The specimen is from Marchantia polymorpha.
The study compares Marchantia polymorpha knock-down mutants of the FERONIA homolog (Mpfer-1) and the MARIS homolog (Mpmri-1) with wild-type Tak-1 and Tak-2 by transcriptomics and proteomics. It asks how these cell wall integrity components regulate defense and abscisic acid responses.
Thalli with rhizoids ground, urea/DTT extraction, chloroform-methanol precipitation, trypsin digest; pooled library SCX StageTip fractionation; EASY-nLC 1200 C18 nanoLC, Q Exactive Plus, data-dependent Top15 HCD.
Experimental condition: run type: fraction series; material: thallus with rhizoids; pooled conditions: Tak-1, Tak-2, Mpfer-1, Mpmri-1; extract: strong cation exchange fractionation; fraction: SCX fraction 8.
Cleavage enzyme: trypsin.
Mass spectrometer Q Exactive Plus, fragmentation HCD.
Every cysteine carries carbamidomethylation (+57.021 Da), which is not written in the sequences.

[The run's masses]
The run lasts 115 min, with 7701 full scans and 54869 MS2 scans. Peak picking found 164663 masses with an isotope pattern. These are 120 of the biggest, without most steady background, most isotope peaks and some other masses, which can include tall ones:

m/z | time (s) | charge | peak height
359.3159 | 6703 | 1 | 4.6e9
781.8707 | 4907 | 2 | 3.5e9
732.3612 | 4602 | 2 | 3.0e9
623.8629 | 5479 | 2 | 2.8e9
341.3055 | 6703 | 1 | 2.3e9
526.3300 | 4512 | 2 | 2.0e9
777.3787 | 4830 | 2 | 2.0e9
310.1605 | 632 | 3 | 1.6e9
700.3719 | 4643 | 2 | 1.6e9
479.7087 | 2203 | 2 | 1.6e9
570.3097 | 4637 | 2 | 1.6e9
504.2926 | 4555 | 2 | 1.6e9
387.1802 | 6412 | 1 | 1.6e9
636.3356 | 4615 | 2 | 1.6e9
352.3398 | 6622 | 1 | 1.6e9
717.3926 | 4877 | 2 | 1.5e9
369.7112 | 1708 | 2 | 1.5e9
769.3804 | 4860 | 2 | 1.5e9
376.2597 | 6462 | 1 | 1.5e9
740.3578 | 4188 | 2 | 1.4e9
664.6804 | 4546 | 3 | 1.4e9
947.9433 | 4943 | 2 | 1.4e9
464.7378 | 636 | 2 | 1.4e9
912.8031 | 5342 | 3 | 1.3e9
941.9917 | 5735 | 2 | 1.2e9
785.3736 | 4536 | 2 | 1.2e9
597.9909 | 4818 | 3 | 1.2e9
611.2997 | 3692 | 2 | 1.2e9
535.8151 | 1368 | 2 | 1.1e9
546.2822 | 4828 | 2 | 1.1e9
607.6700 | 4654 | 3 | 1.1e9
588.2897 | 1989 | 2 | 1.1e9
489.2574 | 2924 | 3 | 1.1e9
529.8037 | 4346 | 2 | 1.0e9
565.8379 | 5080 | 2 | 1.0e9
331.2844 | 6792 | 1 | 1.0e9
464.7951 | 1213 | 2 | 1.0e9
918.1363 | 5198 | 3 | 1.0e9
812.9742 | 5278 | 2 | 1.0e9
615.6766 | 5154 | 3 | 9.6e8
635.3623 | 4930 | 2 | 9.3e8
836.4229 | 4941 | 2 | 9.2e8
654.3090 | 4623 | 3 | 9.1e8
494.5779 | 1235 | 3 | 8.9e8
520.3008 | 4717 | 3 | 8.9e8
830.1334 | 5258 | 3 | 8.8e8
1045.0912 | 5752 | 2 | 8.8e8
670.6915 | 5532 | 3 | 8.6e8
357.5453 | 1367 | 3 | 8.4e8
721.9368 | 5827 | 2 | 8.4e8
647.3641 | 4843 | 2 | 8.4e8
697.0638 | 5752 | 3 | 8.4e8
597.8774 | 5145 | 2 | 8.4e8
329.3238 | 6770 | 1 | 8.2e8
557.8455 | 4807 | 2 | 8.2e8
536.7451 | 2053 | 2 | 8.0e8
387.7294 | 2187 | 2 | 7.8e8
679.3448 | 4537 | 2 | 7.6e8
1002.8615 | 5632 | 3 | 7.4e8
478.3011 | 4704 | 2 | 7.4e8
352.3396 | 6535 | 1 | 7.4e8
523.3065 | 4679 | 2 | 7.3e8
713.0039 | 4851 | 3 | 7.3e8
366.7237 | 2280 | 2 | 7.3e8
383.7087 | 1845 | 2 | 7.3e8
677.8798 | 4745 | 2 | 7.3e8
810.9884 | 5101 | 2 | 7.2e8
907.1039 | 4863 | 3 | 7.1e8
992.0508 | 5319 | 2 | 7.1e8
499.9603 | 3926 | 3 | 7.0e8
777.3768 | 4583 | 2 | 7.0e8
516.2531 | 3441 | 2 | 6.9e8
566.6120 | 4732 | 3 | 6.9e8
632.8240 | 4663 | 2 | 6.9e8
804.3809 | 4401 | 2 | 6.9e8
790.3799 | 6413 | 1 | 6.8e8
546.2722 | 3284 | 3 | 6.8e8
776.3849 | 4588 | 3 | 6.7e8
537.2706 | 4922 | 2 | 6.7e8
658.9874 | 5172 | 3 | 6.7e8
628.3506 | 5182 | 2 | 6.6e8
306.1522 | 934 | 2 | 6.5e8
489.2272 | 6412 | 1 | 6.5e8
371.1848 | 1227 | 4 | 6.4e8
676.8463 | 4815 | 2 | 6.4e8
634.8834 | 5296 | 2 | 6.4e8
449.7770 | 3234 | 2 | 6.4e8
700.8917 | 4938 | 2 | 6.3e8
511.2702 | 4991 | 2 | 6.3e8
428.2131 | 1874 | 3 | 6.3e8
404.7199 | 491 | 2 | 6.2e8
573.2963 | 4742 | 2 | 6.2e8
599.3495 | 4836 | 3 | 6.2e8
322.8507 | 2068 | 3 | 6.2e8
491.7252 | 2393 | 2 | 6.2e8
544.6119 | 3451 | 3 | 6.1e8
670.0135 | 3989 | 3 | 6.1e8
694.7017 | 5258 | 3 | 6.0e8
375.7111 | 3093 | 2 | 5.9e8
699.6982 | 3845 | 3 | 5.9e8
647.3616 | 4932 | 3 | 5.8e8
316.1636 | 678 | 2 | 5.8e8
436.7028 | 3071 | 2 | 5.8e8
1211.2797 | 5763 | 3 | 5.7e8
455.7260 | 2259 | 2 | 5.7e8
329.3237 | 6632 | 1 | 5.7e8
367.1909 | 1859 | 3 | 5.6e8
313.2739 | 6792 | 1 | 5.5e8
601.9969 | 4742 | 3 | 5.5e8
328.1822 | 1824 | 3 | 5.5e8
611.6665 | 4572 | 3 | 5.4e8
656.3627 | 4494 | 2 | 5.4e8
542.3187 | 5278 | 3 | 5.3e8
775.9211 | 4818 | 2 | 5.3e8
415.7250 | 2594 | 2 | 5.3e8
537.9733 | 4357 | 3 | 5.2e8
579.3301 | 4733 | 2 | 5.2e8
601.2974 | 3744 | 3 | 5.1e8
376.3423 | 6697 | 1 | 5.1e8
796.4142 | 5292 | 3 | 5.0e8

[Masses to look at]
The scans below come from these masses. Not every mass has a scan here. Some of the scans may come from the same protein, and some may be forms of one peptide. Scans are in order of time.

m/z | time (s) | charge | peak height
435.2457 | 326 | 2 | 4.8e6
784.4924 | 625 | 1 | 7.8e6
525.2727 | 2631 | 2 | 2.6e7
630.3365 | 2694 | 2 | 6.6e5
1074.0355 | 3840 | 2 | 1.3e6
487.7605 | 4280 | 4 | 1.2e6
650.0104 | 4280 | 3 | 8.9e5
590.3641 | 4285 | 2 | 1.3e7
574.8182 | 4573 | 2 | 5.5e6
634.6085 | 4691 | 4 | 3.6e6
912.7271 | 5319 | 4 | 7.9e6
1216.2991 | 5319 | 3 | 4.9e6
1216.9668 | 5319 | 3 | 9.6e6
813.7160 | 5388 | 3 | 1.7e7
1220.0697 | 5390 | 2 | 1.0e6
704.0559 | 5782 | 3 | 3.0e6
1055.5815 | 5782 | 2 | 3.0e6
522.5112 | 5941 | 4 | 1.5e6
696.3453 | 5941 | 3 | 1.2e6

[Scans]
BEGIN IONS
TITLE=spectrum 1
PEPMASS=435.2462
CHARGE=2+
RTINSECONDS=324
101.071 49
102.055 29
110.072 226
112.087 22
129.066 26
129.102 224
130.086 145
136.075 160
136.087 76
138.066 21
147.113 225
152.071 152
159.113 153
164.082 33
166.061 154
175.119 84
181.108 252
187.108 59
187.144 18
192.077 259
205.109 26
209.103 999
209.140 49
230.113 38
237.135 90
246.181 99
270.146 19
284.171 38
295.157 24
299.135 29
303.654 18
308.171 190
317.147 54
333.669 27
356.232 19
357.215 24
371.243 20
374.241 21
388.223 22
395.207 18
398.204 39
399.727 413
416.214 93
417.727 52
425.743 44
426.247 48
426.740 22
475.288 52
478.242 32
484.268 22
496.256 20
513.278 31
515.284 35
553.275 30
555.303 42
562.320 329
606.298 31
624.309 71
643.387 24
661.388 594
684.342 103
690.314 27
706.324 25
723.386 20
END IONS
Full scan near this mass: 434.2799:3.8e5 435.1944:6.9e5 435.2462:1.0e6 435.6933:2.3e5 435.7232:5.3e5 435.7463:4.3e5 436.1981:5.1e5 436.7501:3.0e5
Marked peaks:
- b2, 209.103
- y6, 661.388
- y7++, 399.727
- y5, 562.320
- a2, 181.108
- imm H, 110.072
- y1, 147.113
- y1-H2O, 129.102
- b3, 308.171
- int. VS-CO, 159.113
- y1-NH3, 130.086
- y2, 246.181
- int. VSTQ, 416.214
- int. HV, 237.135
- b6, 624.309
- int. VS, 187.108
- int. STQ, 317.147
- y4, 475.288
- imm Q, 101.071
- int. HV-CO, 209.140
- int. TQ, 230.113
- b5-H2O, 478.242
- b6-H2O, 606.298
- int. STQ-H2O, 299.135
- y3-NH3, 357.215
- y3, 374.241
- b5, 496.256
- y3-H2O, 356.232
- b6-H2O++, 303.654
- b4, 395.207
Putative IDs:
#1 AHVSTQVK (0.99)
From: non-specific serine/threonine protein kinase (AXG93_1626s1030, A0A176WAC8)

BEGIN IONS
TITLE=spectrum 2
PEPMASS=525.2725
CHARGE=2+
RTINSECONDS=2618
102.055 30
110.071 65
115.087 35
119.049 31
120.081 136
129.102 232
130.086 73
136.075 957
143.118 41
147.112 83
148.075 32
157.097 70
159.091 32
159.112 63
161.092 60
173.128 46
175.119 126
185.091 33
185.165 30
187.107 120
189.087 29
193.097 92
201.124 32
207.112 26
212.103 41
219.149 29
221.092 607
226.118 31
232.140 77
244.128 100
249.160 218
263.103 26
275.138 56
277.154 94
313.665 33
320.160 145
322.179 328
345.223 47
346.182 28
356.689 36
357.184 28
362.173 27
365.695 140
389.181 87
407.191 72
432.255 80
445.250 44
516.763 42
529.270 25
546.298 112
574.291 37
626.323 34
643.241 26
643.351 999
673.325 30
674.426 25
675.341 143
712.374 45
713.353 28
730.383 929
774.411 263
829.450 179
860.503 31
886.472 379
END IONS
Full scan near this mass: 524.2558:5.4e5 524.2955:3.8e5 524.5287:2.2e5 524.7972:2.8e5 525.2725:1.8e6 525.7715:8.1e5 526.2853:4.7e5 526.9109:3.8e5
Marked peaks:
- y6, 643.351
- imm Y, 136.075
- y7, 730.383
- b2, 221.092
- y9, 886.472
- y6++, 322.179
- int. GV-CO, 129.102
- y8, 829.450
- b3, 320.160
- y7++, 365.695
- y1, 175.119
- int. VS, 187.107
- y5, 546.298
- int. GVS, 244.128
- a2, 193.097
- b4-H2O, 389.181
- y4, 432.255
- y2, 232.140
- b4, 407.191
- int. GV, 157.097
- int. VS-CO, 159.112
- y3, 345.223
- int. SI-CO, 173.128
- y7-H2O, 712.374
- prec-NH3++, 516.763
- int. PN, 212.103
- y7-H2O++, 356.689
- y6-NH3, 626.323
- y6-NH3++, 313.665
- int. SP, 185.091
- int. SI, 201.124
- int. GVS-H2O, 226.118
- y7-NH3++, 357.184
- y7-NH3, 713.353
- y5-NH3, 529.270
Putative IDs:
#1 YGVSPNSIGR (0.99)
From: Hydroxymethylglutaryl-CoA synthase (AXG93_4601s1120, A0A176W042)

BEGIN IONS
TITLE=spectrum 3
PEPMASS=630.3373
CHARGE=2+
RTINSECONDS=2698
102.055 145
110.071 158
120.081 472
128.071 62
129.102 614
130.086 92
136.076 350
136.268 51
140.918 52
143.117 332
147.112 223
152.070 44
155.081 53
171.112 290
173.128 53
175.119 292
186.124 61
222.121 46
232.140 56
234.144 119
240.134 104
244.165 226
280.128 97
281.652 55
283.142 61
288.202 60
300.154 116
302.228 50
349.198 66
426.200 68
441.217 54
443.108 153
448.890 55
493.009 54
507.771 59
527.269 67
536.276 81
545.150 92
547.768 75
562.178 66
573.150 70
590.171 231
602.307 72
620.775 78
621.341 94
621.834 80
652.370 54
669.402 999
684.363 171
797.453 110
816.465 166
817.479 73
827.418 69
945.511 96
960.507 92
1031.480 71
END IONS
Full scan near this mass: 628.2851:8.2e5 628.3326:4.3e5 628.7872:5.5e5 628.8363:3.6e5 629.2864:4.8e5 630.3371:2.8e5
Marked peaks:
- y1-H2O, 129.102
- imm Y, 136.076
- a2, 143.117
- b2, 171.112
- y2, 244.165
- y1, 147.112
- y6, 684.363
- imm H, 110.071
- imm E, 102.055
- b3, 300.154
- y7, 797.453
- y8, 960.507
- y1-NH3, 130.086
- y9-H2O++, 536.276
Putative IDs:
#1 GLEYLHTTTPK (0.80)
From: Protein kinase domain-containing protein (AXG93_4343s1230, A0A176VWU6), if the peptide is right

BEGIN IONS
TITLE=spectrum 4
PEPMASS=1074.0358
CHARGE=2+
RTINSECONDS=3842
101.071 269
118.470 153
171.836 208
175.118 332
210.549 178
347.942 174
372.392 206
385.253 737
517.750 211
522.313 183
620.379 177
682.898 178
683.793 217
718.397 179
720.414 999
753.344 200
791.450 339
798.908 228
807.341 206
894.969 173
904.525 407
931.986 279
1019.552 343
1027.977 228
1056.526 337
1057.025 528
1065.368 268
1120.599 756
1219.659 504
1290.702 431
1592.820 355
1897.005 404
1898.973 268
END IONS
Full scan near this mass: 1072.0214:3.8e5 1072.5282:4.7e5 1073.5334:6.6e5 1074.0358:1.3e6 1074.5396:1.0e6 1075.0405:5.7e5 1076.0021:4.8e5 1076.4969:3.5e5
Marked peaks: no assignments
Putative IDs: no confident match

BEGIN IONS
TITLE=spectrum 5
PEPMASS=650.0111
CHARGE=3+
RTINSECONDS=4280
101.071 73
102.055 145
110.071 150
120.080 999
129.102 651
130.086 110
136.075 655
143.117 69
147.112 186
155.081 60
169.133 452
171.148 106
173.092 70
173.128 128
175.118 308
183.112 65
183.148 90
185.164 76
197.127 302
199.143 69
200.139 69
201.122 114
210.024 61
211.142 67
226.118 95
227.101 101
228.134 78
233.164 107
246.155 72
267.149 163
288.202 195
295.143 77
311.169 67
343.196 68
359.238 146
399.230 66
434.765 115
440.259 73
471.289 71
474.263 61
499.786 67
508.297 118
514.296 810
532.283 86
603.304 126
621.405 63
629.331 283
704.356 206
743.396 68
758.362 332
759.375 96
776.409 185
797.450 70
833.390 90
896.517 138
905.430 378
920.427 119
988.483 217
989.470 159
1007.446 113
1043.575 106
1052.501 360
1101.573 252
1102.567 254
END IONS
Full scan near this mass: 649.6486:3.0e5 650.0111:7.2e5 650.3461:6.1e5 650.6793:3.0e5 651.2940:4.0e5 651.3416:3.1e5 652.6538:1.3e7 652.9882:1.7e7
Marked peaks:
- imm F, 120.080
- y4, 514.296
- y7, 905.430
- y8, 1052.501
- y6, 758.362
- y1, 175.118
- y5, 629.331
- y2, 288.202
- imm E, 102.055
- b9, 896.517
- b10, 1043.575
- int. PGA, 226.118
- b4, 471.289
- b8, 797.450
- b3, 343.196
- b2-NH3, 211.142
- b8++, 399.230
Putative IDs:
#1 KVDKPGATVFFEDPEIR (0.99)
From: PsbP C-terminal domain-containing protein (Mp_5g12900, A0AAF6BHS1)

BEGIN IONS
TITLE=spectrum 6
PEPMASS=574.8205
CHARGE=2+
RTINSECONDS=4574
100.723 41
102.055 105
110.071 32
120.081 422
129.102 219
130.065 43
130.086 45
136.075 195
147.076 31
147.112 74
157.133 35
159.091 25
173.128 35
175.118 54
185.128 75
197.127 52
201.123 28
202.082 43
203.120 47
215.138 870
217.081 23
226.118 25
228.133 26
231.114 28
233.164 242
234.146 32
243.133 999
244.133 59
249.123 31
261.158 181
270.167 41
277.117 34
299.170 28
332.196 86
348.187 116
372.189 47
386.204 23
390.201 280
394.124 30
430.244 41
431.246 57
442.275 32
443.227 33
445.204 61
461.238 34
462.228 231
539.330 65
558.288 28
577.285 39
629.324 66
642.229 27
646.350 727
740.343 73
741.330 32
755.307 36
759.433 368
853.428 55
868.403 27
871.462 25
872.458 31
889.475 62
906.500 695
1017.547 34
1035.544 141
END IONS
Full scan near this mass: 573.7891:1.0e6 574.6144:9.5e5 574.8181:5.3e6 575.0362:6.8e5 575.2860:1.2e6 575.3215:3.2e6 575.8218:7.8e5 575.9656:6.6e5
Marked peaks:
- b2, 243.133
- a2, 215.138
- y6, 646.350
- y8, 906.500
- imm F, 120.081
- y7, 759.433
- b3, 390.201
- y4, 462.228
- y1-H2O, 129.102
- y2, 261.158
- y9, 1035.544
- y3, 348.187
- imm E, 102.055
- int. FLA, 332.196
- int. LA, 185.128
- y1, 147.112
- y6-NH3, 629.324
- y8-NH3, 889.475
- y4-NH3, 445.204
- b3-H2O, 372.189
- y1-NH3, 130.086
- int. NS, 202.082
- int. LA-CO, 157.133
- int. EF, 277.117
- int. EFLA, 461.238
- int. EF-CO, 249.123
- int. ALN, 299.170
- y5-NH3, 558.288
- int. LN, 228.133
- int. ALNS, 386.204
Putative IDs:
#1 LEFLALNSNK (0.99)
From: non-specific serine/threonine protein kinase (AXG93_1626s1030, A0A176WAC8)
Probable second peptide in the scan: DNGM(+15.99)HALIIYDDLSK [z=3] - y2 234.146, b6 642.229, y6 740.343, b7 755.307, y7 853.428

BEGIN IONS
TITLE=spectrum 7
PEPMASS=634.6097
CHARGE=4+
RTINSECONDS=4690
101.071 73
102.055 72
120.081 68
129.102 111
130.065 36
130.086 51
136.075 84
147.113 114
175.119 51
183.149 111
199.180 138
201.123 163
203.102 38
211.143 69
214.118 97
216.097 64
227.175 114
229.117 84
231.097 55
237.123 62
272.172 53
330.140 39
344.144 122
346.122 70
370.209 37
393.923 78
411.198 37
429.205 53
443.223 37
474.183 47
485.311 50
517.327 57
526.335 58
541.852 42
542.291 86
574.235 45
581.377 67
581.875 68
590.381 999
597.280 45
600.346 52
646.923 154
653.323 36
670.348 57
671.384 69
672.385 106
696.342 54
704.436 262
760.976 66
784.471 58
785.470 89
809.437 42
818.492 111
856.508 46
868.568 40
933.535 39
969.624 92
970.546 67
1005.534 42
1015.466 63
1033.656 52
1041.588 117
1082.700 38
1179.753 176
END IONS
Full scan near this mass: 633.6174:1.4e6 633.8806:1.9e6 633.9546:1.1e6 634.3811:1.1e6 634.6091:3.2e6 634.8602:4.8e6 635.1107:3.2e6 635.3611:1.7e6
Marked peaks: no assignments
Putative IDs: unassigned

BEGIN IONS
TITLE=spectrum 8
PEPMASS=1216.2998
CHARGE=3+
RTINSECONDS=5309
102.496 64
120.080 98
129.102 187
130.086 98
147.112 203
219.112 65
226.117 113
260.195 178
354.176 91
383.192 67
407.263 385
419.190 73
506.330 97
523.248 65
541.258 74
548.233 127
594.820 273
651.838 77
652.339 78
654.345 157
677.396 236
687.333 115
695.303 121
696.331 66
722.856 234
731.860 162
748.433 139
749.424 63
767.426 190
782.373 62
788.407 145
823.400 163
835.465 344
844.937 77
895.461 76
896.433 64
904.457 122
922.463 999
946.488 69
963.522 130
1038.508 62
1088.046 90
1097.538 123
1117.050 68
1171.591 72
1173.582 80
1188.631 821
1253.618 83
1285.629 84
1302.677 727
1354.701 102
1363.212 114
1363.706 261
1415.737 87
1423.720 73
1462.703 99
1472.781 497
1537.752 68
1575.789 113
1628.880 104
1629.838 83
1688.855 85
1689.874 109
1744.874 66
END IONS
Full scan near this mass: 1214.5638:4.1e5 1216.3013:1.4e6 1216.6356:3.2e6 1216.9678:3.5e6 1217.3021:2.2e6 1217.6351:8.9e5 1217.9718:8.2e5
Marked peaks:
- b8, 922.463
- y11, 1188.631
- y12, 1302.677
- y14, 1472.781
- y3, 407.263
- y8, 835.465
- y11++, 594.820
- y27++ M+1, 1363.706
- y6, 677.396
- b14-H2O++, 722.856
- y1, 147.112
- y1-H2O, 129.102
- y2, 260.195
- b7, 823.400
- b14++, 731.860
- b15++, 788.407
- y7, 748.433
- y9, 963.522
- b5, 548.233
- b8-H2O, 904.457
- b6, 695.303
- b13-H2O++, 687.333
- y27++, 1363.212
- int. PQ, 226.117
- b15, 1575.789
- y16, 1628.880
- y27-NH3++, 1354.701
- b14, 1462.703
- imm F, 120.080
- y1-NH3, 130.086
- y4, 506.330
- int. PQQ, 354.176
- b21++, 1088.046
- y12++ M+1, 652.339
- b16++, 844.937
- y12++, 651.838
- b17++, 895.461
- int. PPSTSA, 541.258
- b4, 419.190
- y11-NH3, 1171.591
- y9-NH3, 946.488
- int. PPST, 383.192
- b2, 219.112
- b20++, 1038.508
Putative IDs:
#1 FAAEEFKVPPSTSAIITNDGVGINPQQSAGNVFLK (0.99)
From: Ubiquitin-fold modifier 1 (MARPO_0081s0039, A0A2R6WKE2)

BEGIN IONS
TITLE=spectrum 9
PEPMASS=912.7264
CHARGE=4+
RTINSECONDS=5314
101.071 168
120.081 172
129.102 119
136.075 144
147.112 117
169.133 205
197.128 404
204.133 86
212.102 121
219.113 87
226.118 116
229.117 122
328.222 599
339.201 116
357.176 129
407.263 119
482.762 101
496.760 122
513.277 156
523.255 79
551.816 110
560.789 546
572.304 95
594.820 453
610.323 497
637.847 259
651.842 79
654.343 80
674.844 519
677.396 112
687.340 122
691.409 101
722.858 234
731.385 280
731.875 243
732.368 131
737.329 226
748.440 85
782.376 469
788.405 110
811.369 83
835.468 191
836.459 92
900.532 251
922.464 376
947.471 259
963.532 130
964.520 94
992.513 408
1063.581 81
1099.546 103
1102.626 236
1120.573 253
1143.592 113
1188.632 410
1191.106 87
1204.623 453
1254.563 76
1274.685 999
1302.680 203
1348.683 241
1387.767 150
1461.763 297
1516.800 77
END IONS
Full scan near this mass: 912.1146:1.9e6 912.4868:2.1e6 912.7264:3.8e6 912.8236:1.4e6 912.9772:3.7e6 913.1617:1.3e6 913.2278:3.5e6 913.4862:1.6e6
Marked peaks:
- int. IIT, 328.222
- y11++, 594.820
- y11, 1188.632
- b8, 922.464
- b14-H2O++, 722.858
- y12, 1302.680
- y8, 835.468
- imm F, 120.081
- imm Q, 101.071
- y9, 963.532
- b13-H2O++, 687.340
- y1-H2O, 129.102
- y3, 407.263
- y1, 147.112
- y6++, 339.201
- y33+++, 1143.592
- y6, 677.396
- b15++, 788.405
- b10-NH3, 1099.546
- b2, 219.113
- y3++, 204.133
- y7, 748.440
- y12++, 651.842
Putative IDs:
#1 FAAEEFKVPPSTSAIITNDGVGINPQQSAGNVFLK selected as M+1 (0.90)
From: Ubiquitin-fold modifier 1 (MARPO_0081s0039, A0A2R6WKE2)

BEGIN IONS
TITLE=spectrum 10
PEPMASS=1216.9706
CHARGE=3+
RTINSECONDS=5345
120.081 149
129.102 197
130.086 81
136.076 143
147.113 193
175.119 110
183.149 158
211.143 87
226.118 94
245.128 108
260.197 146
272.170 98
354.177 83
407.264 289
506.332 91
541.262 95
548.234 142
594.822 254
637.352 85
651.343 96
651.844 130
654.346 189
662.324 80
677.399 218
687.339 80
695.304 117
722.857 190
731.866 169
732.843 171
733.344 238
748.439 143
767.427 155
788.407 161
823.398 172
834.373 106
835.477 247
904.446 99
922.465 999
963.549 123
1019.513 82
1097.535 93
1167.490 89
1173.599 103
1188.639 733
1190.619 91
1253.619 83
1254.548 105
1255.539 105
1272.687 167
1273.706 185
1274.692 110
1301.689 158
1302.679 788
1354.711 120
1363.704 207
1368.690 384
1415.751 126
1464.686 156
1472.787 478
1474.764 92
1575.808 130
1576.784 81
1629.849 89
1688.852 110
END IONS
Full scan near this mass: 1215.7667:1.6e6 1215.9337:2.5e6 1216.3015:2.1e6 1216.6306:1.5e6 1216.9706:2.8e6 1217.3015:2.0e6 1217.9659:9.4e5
Marked peaks:
- b8, 922.465
- y12, 1302.679
- y11, 1188.639
- y14, 1472.787
- y3, 407.264
- y11++, 594.822
- y6, 677.399
- y1-H2O, 129.102
- y1, 147.113
- b14-H2O++, 722.857
- b7, 823.398
- b14++, 731.866
- b15++, 788.407
- imm F, 120.081
- y2, 260.197
- y7, 748.439
- b5, 548.234
- y12++, 651.844
- b15, 1575.808
- y13, 1415.751
- y27-NH3++, 1354.711
- b6, 695.304
- int. PPSTSA, 541.262
- int. PQ, 226.118
- y4, 506.332
- int. PQQ, 354.177
- b9, 1019.513
- y1-NH3, 130.086
- b13-H2O++, 687.339
Putative IDs:
#1 FAAEEFKVPPSTSAIITNDGVGINPQQSAGNVFLK selected as M+2 (0.50)
#2 FAAEEFKVPPSTSAIITN(+0.98)DGVGINPQQSAGNVFLK selected as M+1 (0.45)
The 1 Da shift has two readings: isotope or deamidation.
From: Ubiquitin-fold modifier 1 (MARPO_0081s0039, A0A2R6WKE2)

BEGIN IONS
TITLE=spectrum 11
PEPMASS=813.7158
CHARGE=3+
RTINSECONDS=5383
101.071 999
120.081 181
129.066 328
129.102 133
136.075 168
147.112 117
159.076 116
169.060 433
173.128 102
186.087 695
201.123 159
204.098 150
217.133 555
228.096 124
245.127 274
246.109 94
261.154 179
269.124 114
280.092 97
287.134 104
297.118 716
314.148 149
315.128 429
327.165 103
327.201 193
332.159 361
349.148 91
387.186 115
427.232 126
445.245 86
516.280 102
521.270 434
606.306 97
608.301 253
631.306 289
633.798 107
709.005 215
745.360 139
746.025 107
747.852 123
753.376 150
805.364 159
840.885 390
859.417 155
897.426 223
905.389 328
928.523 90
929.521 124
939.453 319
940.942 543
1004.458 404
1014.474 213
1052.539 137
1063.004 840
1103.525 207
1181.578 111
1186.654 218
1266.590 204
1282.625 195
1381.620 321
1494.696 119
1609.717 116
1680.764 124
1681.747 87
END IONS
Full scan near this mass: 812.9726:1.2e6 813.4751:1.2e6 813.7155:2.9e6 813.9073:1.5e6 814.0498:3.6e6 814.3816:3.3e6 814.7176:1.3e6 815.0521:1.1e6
Marked peaks:
- imm Q, 101.071
- y18++, 1063.004
- b3-H2O, 297.118
- int. GQ, 186.087
- int. PF-CO, 217.133
- y16++, 940.942
- y4, 521.270
- b2-H2O, 169.060
- b3, 315.128
- y8, 1004.458
- y14++, 840.885
- int. PFS, 332.159
- y7, 905.389
- y11, 1381.620
- int. PFSLAD, 631.306
- int. PF, 245.127
- y5, 608.301
- y15++, 897.426
- y18+++, 709.005
- y17++, 1014.474
- y9, 1103.525
- y10, 1266.590
- imm F, 120.081
- y2, 261.154
- imm Y, 136.075
- int. SL, 201.123
- y13++, 805.364
- y3-NH3++, 204.098
- int. PFS-H2O, 314.148
- y6, 745.360
- y1-H2O, 129.102
- y14, 1680.764
- y12++, 747.852
- y12, 1494.696
- y1, 147.112
- y13, 1609.717
- a2, 159.076
- int. SLAD, 387.186
- y10++, 633.798
- a3, 287.134
- int. PFSLA, 516.280
- int. SL-CO, 173.128
- int. PFSL, 445.245
Putative IDs:
#1 EGQPFSLADIDYVVCHSPYNK (0.99)
From: Hydroxymethylglutaryl-CoA synthase (AXG93_4601s1120, A0A176W042)
Probable second peptide in the scan: SASVTEIWFSDLSGK [z=2] - b3 246.109, y6 606.306, y7 753.376, y8 939.453, y9 1052.539, y10 1181.578, y11 1282.625

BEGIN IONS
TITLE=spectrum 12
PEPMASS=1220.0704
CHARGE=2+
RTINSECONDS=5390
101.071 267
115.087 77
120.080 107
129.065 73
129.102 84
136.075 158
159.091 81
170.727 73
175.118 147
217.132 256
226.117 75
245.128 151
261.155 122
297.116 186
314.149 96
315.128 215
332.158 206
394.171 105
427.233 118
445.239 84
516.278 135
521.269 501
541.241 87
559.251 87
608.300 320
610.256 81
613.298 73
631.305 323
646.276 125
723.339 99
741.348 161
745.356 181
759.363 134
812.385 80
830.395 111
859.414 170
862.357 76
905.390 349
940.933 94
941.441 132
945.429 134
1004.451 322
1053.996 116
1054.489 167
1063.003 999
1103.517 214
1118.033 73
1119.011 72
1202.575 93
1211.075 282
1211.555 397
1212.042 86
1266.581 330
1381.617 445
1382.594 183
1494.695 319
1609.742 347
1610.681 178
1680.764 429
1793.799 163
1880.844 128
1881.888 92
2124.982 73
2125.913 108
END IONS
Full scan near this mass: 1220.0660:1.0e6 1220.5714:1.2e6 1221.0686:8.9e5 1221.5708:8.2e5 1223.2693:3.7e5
The same neutral mass as scan 11, at another charge and at about the same time. Shared peaks include that scan's y9, y10, y11, y12, y13, y14, y16++ and y18++.
Marked peaks:
- y18++, 1063.003
- y4, 521.269
- y11, 1381.617
- y14, 1680.764
- prec-NH3++, 1211.555
- y7, 905.390
- y13, 1609.742
- y10, 1266.581
- int. PFSLAD, 631.305
- y8, 1004.451
- y5, 608.300
- y12, 1494.695
- prec-H2O++, 1211.075
- imm Q, 101.071
- int. PF-CO, 217.132
- b3, 315.128
- y9, 1103.517
- int. PFS, 332.158
- b3-H2O, 297.116
- y6, 745.356
- y18-NH3++, 1054.489
- b7-H2O, 741.348
- imm Y, 136.075
- int. PF, 245.128
- int. PFSLA, 516.278
- b9, 945.429
- b7, 759.363
- y16++ M+1, 941.441
- y16, 1880.844
- b6, 646.276
- y2, 261.155
- y18-H2O++, 1053.996
- b8, 830.395
- imm F, 120.080
- b4-H2O, 394.171
- int. PFS-H2O, 314.149
- y16++, 940.933
- b5, 559.251
- b5-H2O, 541.241
- y1-H2O, 129.102
- int. PFSL, 445.239
- b8-H2O, 812.385
- int. QP, 226.117
- y18, 2124.982
- y19-H2O++, 1118.033
Putative IDs:
#1 EGQPFSLADIDYVVCHSPYNK (0.99)
From: Hydroxymethylglutaryl-CoA synthase (AXG93_4601s1120, A0A176W042)

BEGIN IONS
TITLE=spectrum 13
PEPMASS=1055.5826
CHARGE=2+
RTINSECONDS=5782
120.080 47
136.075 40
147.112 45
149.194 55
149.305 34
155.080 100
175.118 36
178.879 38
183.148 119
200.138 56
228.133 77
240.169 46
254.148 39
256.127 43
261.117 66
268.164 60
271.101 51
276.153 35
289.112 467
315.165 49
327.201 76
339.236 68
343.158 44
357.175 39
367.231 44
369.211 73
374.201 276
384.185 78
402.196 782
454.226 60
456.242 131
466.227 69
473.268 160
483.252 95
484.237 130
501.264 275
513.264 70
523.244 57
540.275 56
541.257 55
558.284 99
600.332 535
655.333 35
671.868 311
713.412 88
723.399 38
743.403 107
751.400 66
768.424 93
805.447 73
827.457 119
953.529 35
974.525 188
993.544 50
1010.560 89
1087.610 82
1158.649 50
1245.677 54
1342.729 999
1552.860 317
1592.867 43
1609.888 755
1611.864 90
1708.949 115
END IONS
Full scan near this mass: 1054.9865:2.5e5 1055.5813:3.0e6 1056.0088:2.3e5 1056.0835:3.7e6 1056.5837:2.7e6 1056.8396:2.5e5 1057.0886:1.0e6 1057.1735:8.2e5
Marked peaks:
- y12, 1342.729
- b4, 402.196
- y15, 1609.888
- y5, 600.332
- b3, 289.112
- y14, 1552.860
- y12++, 671.868
- a4, 374.201
- b5, 501.264
- y8, 974.525
- a5, 473.268
- b5-NH3, 484.237
- y7, 827.457
- y16, 1708.949
- int. GP, 155.080
- b6, 558.284
- b5-H2O, 483.252
- b8, 768.424
- y6, 713.412
- y9, 1087.610
- b4-H2O, 384.185
- int. NL, 228.133
- int. NLV, 327.201
- y15++, 805.447
- int. IPSA, 369.211
- b8-NH3, 751.400
- a3, 261.117
- int. PNLE, 454.226
- int. GPI, 268.164
- b6-H2O, 540.275
- int. NL-CO, 200.138
- b6-NH3, 541.257
- y11, 1245.677
- b3-H2O, 271.101
- y10, 1158.649
- int. SNL, 315.165
- imm F, 120.080
- y1, 147.112
- int. LVGP, 367.231
- int. PSA, 256.127
- y15-NH3, 1592.867
- int. VGP, 254.148
- int. NLE, 357.175
- b7, 655.333
- y2, 276.153
Putative IDs:
#1 SSNLVGPIPSAIFNLPNLEK (0.99)
From: non-specific serine/threonine protein kinase (AXG93_1626s1030, A0A176WAC8)

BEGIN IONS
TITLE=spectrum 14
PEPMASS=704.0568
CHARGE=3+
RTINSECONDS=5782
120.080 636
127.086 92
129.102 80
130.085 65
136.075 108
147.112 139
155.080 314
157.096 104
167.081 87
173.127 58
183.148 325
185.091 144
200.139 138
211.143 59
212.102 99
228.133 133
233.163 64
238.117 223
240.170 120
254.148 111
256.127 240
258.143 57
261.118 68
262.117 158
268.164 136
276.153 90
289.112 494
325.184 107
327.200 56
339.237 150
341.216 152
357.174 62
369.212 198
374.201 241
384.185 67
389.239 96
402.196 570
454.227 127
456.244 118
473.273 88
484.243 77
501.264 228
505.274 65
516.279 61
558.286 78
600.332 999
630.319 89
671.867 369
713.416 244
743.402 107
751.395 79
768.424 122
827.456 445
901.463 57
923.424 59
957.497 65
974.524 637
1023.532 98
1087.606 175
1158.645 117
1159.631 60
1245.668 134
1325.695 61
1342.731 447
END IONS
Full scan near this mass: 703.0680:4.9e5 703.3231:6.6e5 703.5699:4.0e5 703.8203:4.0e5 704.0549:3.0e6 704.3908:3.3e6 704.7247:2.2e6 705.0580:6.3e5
The same neutral mass as scan 13, at another charge and at about the same time. Shared peaks include that scan's y6, y7, y8, y9, y10, y11, y12 and y12++.
Marked peaks:
- y5, 600.332
- y8, 974.524
- imm F, 120.080
- b4, 402.196
- b3, 289.112
- y12, 1342.731
- y7, 827.456
- y12++, 671.867
- int. PI-CO, 183.148
- int. GP, 155.080
- y6, 713.416
- a4, 374.201
- int. PSA, 256.127
- b5, 501.264
- int. PSA-H2O, 238.117
- int. IPSA, 369.212
- y9, 1087.606
- int. FN, 262.117
- int. PS, 185.091
- y1, 147.112
- int. NL-CO, 200.139
- int. GPI, 268.164
- y11, 1245.668
- int. NL, 228.133
- int. PNLE, 454.227
- b8, 768.424
- y10, 1158.645
- int. VGP, 254.148
- int. NLP, 325.184
- int. VG, 157.096
- int. PN, 212.102
- b11, 1023.532
- y3, 389.239
- int. GP-CO, 127.086
- y2, 276.153
- int. PSAIFN, 630.319
- int. PS-H2O, 167.081
- y1-H2O, 129.102
- b8-NH3, 751.395
- b6, 558.286
- a3, 261.118
- b4-H2O, 384.185
- y1-NH3, 130.085
- y8-NH3, 957.497
- int. NLE, 357.174
- y12-NH3, 1325.695
- int. PSAIF, 516.279
- int. PI, 211.143
- y2-H2O, 258.143
- int. NLV, 327.200
Putative IDs:
#1 SSNLVGPIPSAIFNLPNLEK (0.99)
From: non-specific serine/threonine protein kinase (AXG93_1626s1030, A0A176WAC8)

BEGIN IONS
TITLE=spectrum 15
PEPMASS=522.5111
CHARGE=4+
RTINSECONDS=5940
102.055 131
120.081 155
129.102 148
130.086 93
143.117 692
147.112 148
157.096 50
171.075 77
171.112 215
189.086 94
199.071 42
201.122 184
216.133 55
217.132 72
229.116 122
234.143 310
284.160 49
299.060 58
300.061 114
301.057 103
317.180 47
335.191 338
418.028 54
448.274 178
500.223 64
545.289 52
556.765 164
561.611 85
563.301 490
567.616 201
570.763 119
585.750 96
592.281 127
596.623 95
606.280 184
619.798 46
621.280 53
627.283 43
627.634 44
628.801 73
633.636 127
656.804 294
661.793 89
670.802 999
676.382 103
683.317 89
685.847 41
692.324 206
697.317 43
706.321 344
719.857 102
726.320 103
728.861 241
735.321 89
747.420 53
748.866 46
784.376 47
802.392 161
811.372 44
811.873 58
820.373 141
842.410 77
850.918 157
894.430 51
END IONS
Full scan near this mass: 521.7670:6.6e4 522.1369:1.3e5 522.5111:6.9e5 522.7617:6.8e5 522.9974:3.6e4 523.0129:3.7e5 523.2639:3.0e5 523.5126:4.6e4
Marked peaks:
- a2, 143.117
- y5, 563.301
- y3, 335.191
- y2, 234.143
- y14++, 728.861
- b2, 171.112
- int. SL, 201.122
- y4, 448.274
- y15++, 802.392
- y16++, 850.918
- imm F, 120.081
- y1-H2O, 129.102
- y1, 147.112
- imm E, 102.055
- int. VE, 229.116
- y6, 676.382
- y14-H2O++, 719.857
- int. TS, 189.086
- y1-NH3, 130.086
- int. TS-H2O, 171.075
- y16-NH3++, 842.410
- y12++, 628.801
- y2-H2O, 216.133
- y7, 747.420
- y5-H2O, 545.289
- y17++, 894.430
- y3-H2O, 317.180
- y12-H2O++, 619.798
Putative IDs:
#1 AVESPFSLSAIAEALDITSK + a calcium ion in place of two protons (+37.947 Da) (site open) (0.90)
From: Hydroxymethylglutaryl-CoA synthase (AXG93_4601s1120, A0A176W042)

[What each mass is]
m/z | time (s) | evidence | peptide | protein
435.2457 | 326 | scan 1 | AHVSTQVK | non-specific serine/threonine protein kinase (A0A176WAC8)
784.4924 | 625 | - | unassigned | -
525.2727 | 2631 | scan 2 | YGVSPNSIGR | Hydroxymethylglutaryl-CoA synthase (A0A176W042)
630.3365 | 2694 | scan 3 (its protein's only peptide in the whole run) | GLEYLHTTTPK (uncertain) | Protein kinase domain-containing protein (A0A176VWU6), if the peptide is right (rests on one peptide)
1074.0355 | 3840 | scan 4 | unassigned | -
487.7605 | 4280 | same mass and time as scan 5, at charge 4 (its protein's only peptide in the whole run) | KVDKPGATVFFEDPEIR | PsbP C-terminal domain-containing protein (A0AAF6BHS1) (rests on one peptide)
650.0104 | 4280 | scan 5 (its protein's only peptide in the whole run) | KVDKPGATVFFEDPEIR | PsbP C-terminal domain-containing protein (A0AAF6BHS1) (rests on one peptide)
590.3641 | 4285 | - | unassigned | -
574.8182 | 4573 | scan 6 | LEFLALNSNK | non-specific serine/threonine protein kinase (A0A176WAC8)
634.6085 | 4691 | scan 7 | unassigned | -
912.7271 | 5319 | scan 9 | FAAEEFKVPPSTSAIITNDGVGINPQQSAGNVFLK selected as M+1 | Ubiquitin-fold modifier 1 (A0A2R6WKE2)
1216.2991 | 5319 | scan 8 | FAAEEFKVPPSTSAIITNDGVGINPQQSAGNVFLK | Ubiquitin-fold modifier 1 (A0A2R6WKE2)
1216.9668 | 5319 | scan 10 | FAAEEFKVPPSTSAIITNDGVGINPQQSAGNVFLK selected as M+2 (uncertain) | Ubiquitin-fold modifier 1 (A0A2R6WKE2)
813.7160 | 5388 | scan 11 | EGQPFSLADIDYVVCHSPYNK | Hydroxymethylglutaryl-CoA synthase (A0A176W042)
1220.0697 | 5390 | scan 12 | EGQPFSLADIDYVVCHSPYNK | Hydroxymethylglutaryl-CoA synthase (A0A176W042)
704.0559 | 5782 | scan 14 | SSNLVGPIPSAIFNLPNLEK | non-specific serine/threonine protein kinase (A0A176WAC8)
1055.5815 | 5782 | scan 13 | SSNLVGPIPSAIFNLPNLEK | non-specific serine/threonine protein kinase (A0A176WAC8)
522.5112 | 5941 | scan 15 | AVESPFSLSAIAEALDITSK, carrying a calcium ion in place of two protons (+37.947 Da) at an undetermined site | Hydroxymethylglutaryl-CoA synthase (A0A176W042)
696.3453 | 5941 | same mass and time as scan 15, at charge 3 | AVESPFSLSAIAEALDITSK, carrying a calcium ion in place of two protons (+37.947 Da) at an undetermined site | Hydroxymethylglutaryl-CoA synthase (A0A176W042)

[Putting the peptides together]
- Scans 1, 6, 13 and 14: 3 peptides of non-specific serine/threonine protein kinase (AXG93_1626s1030, A0A176WAC8). These scans cover residues 165-174, 351-370 and 838-845 of its 1003 residues.
- Scans 2, 11, 12 and 15: 3 peptides of Hydroxymethylglutaryl-CoA synthase (AXG93_4601s1120, A0A176W042). These scans cover residues 72-81, 236-256 and 376-395 of its 689 residues.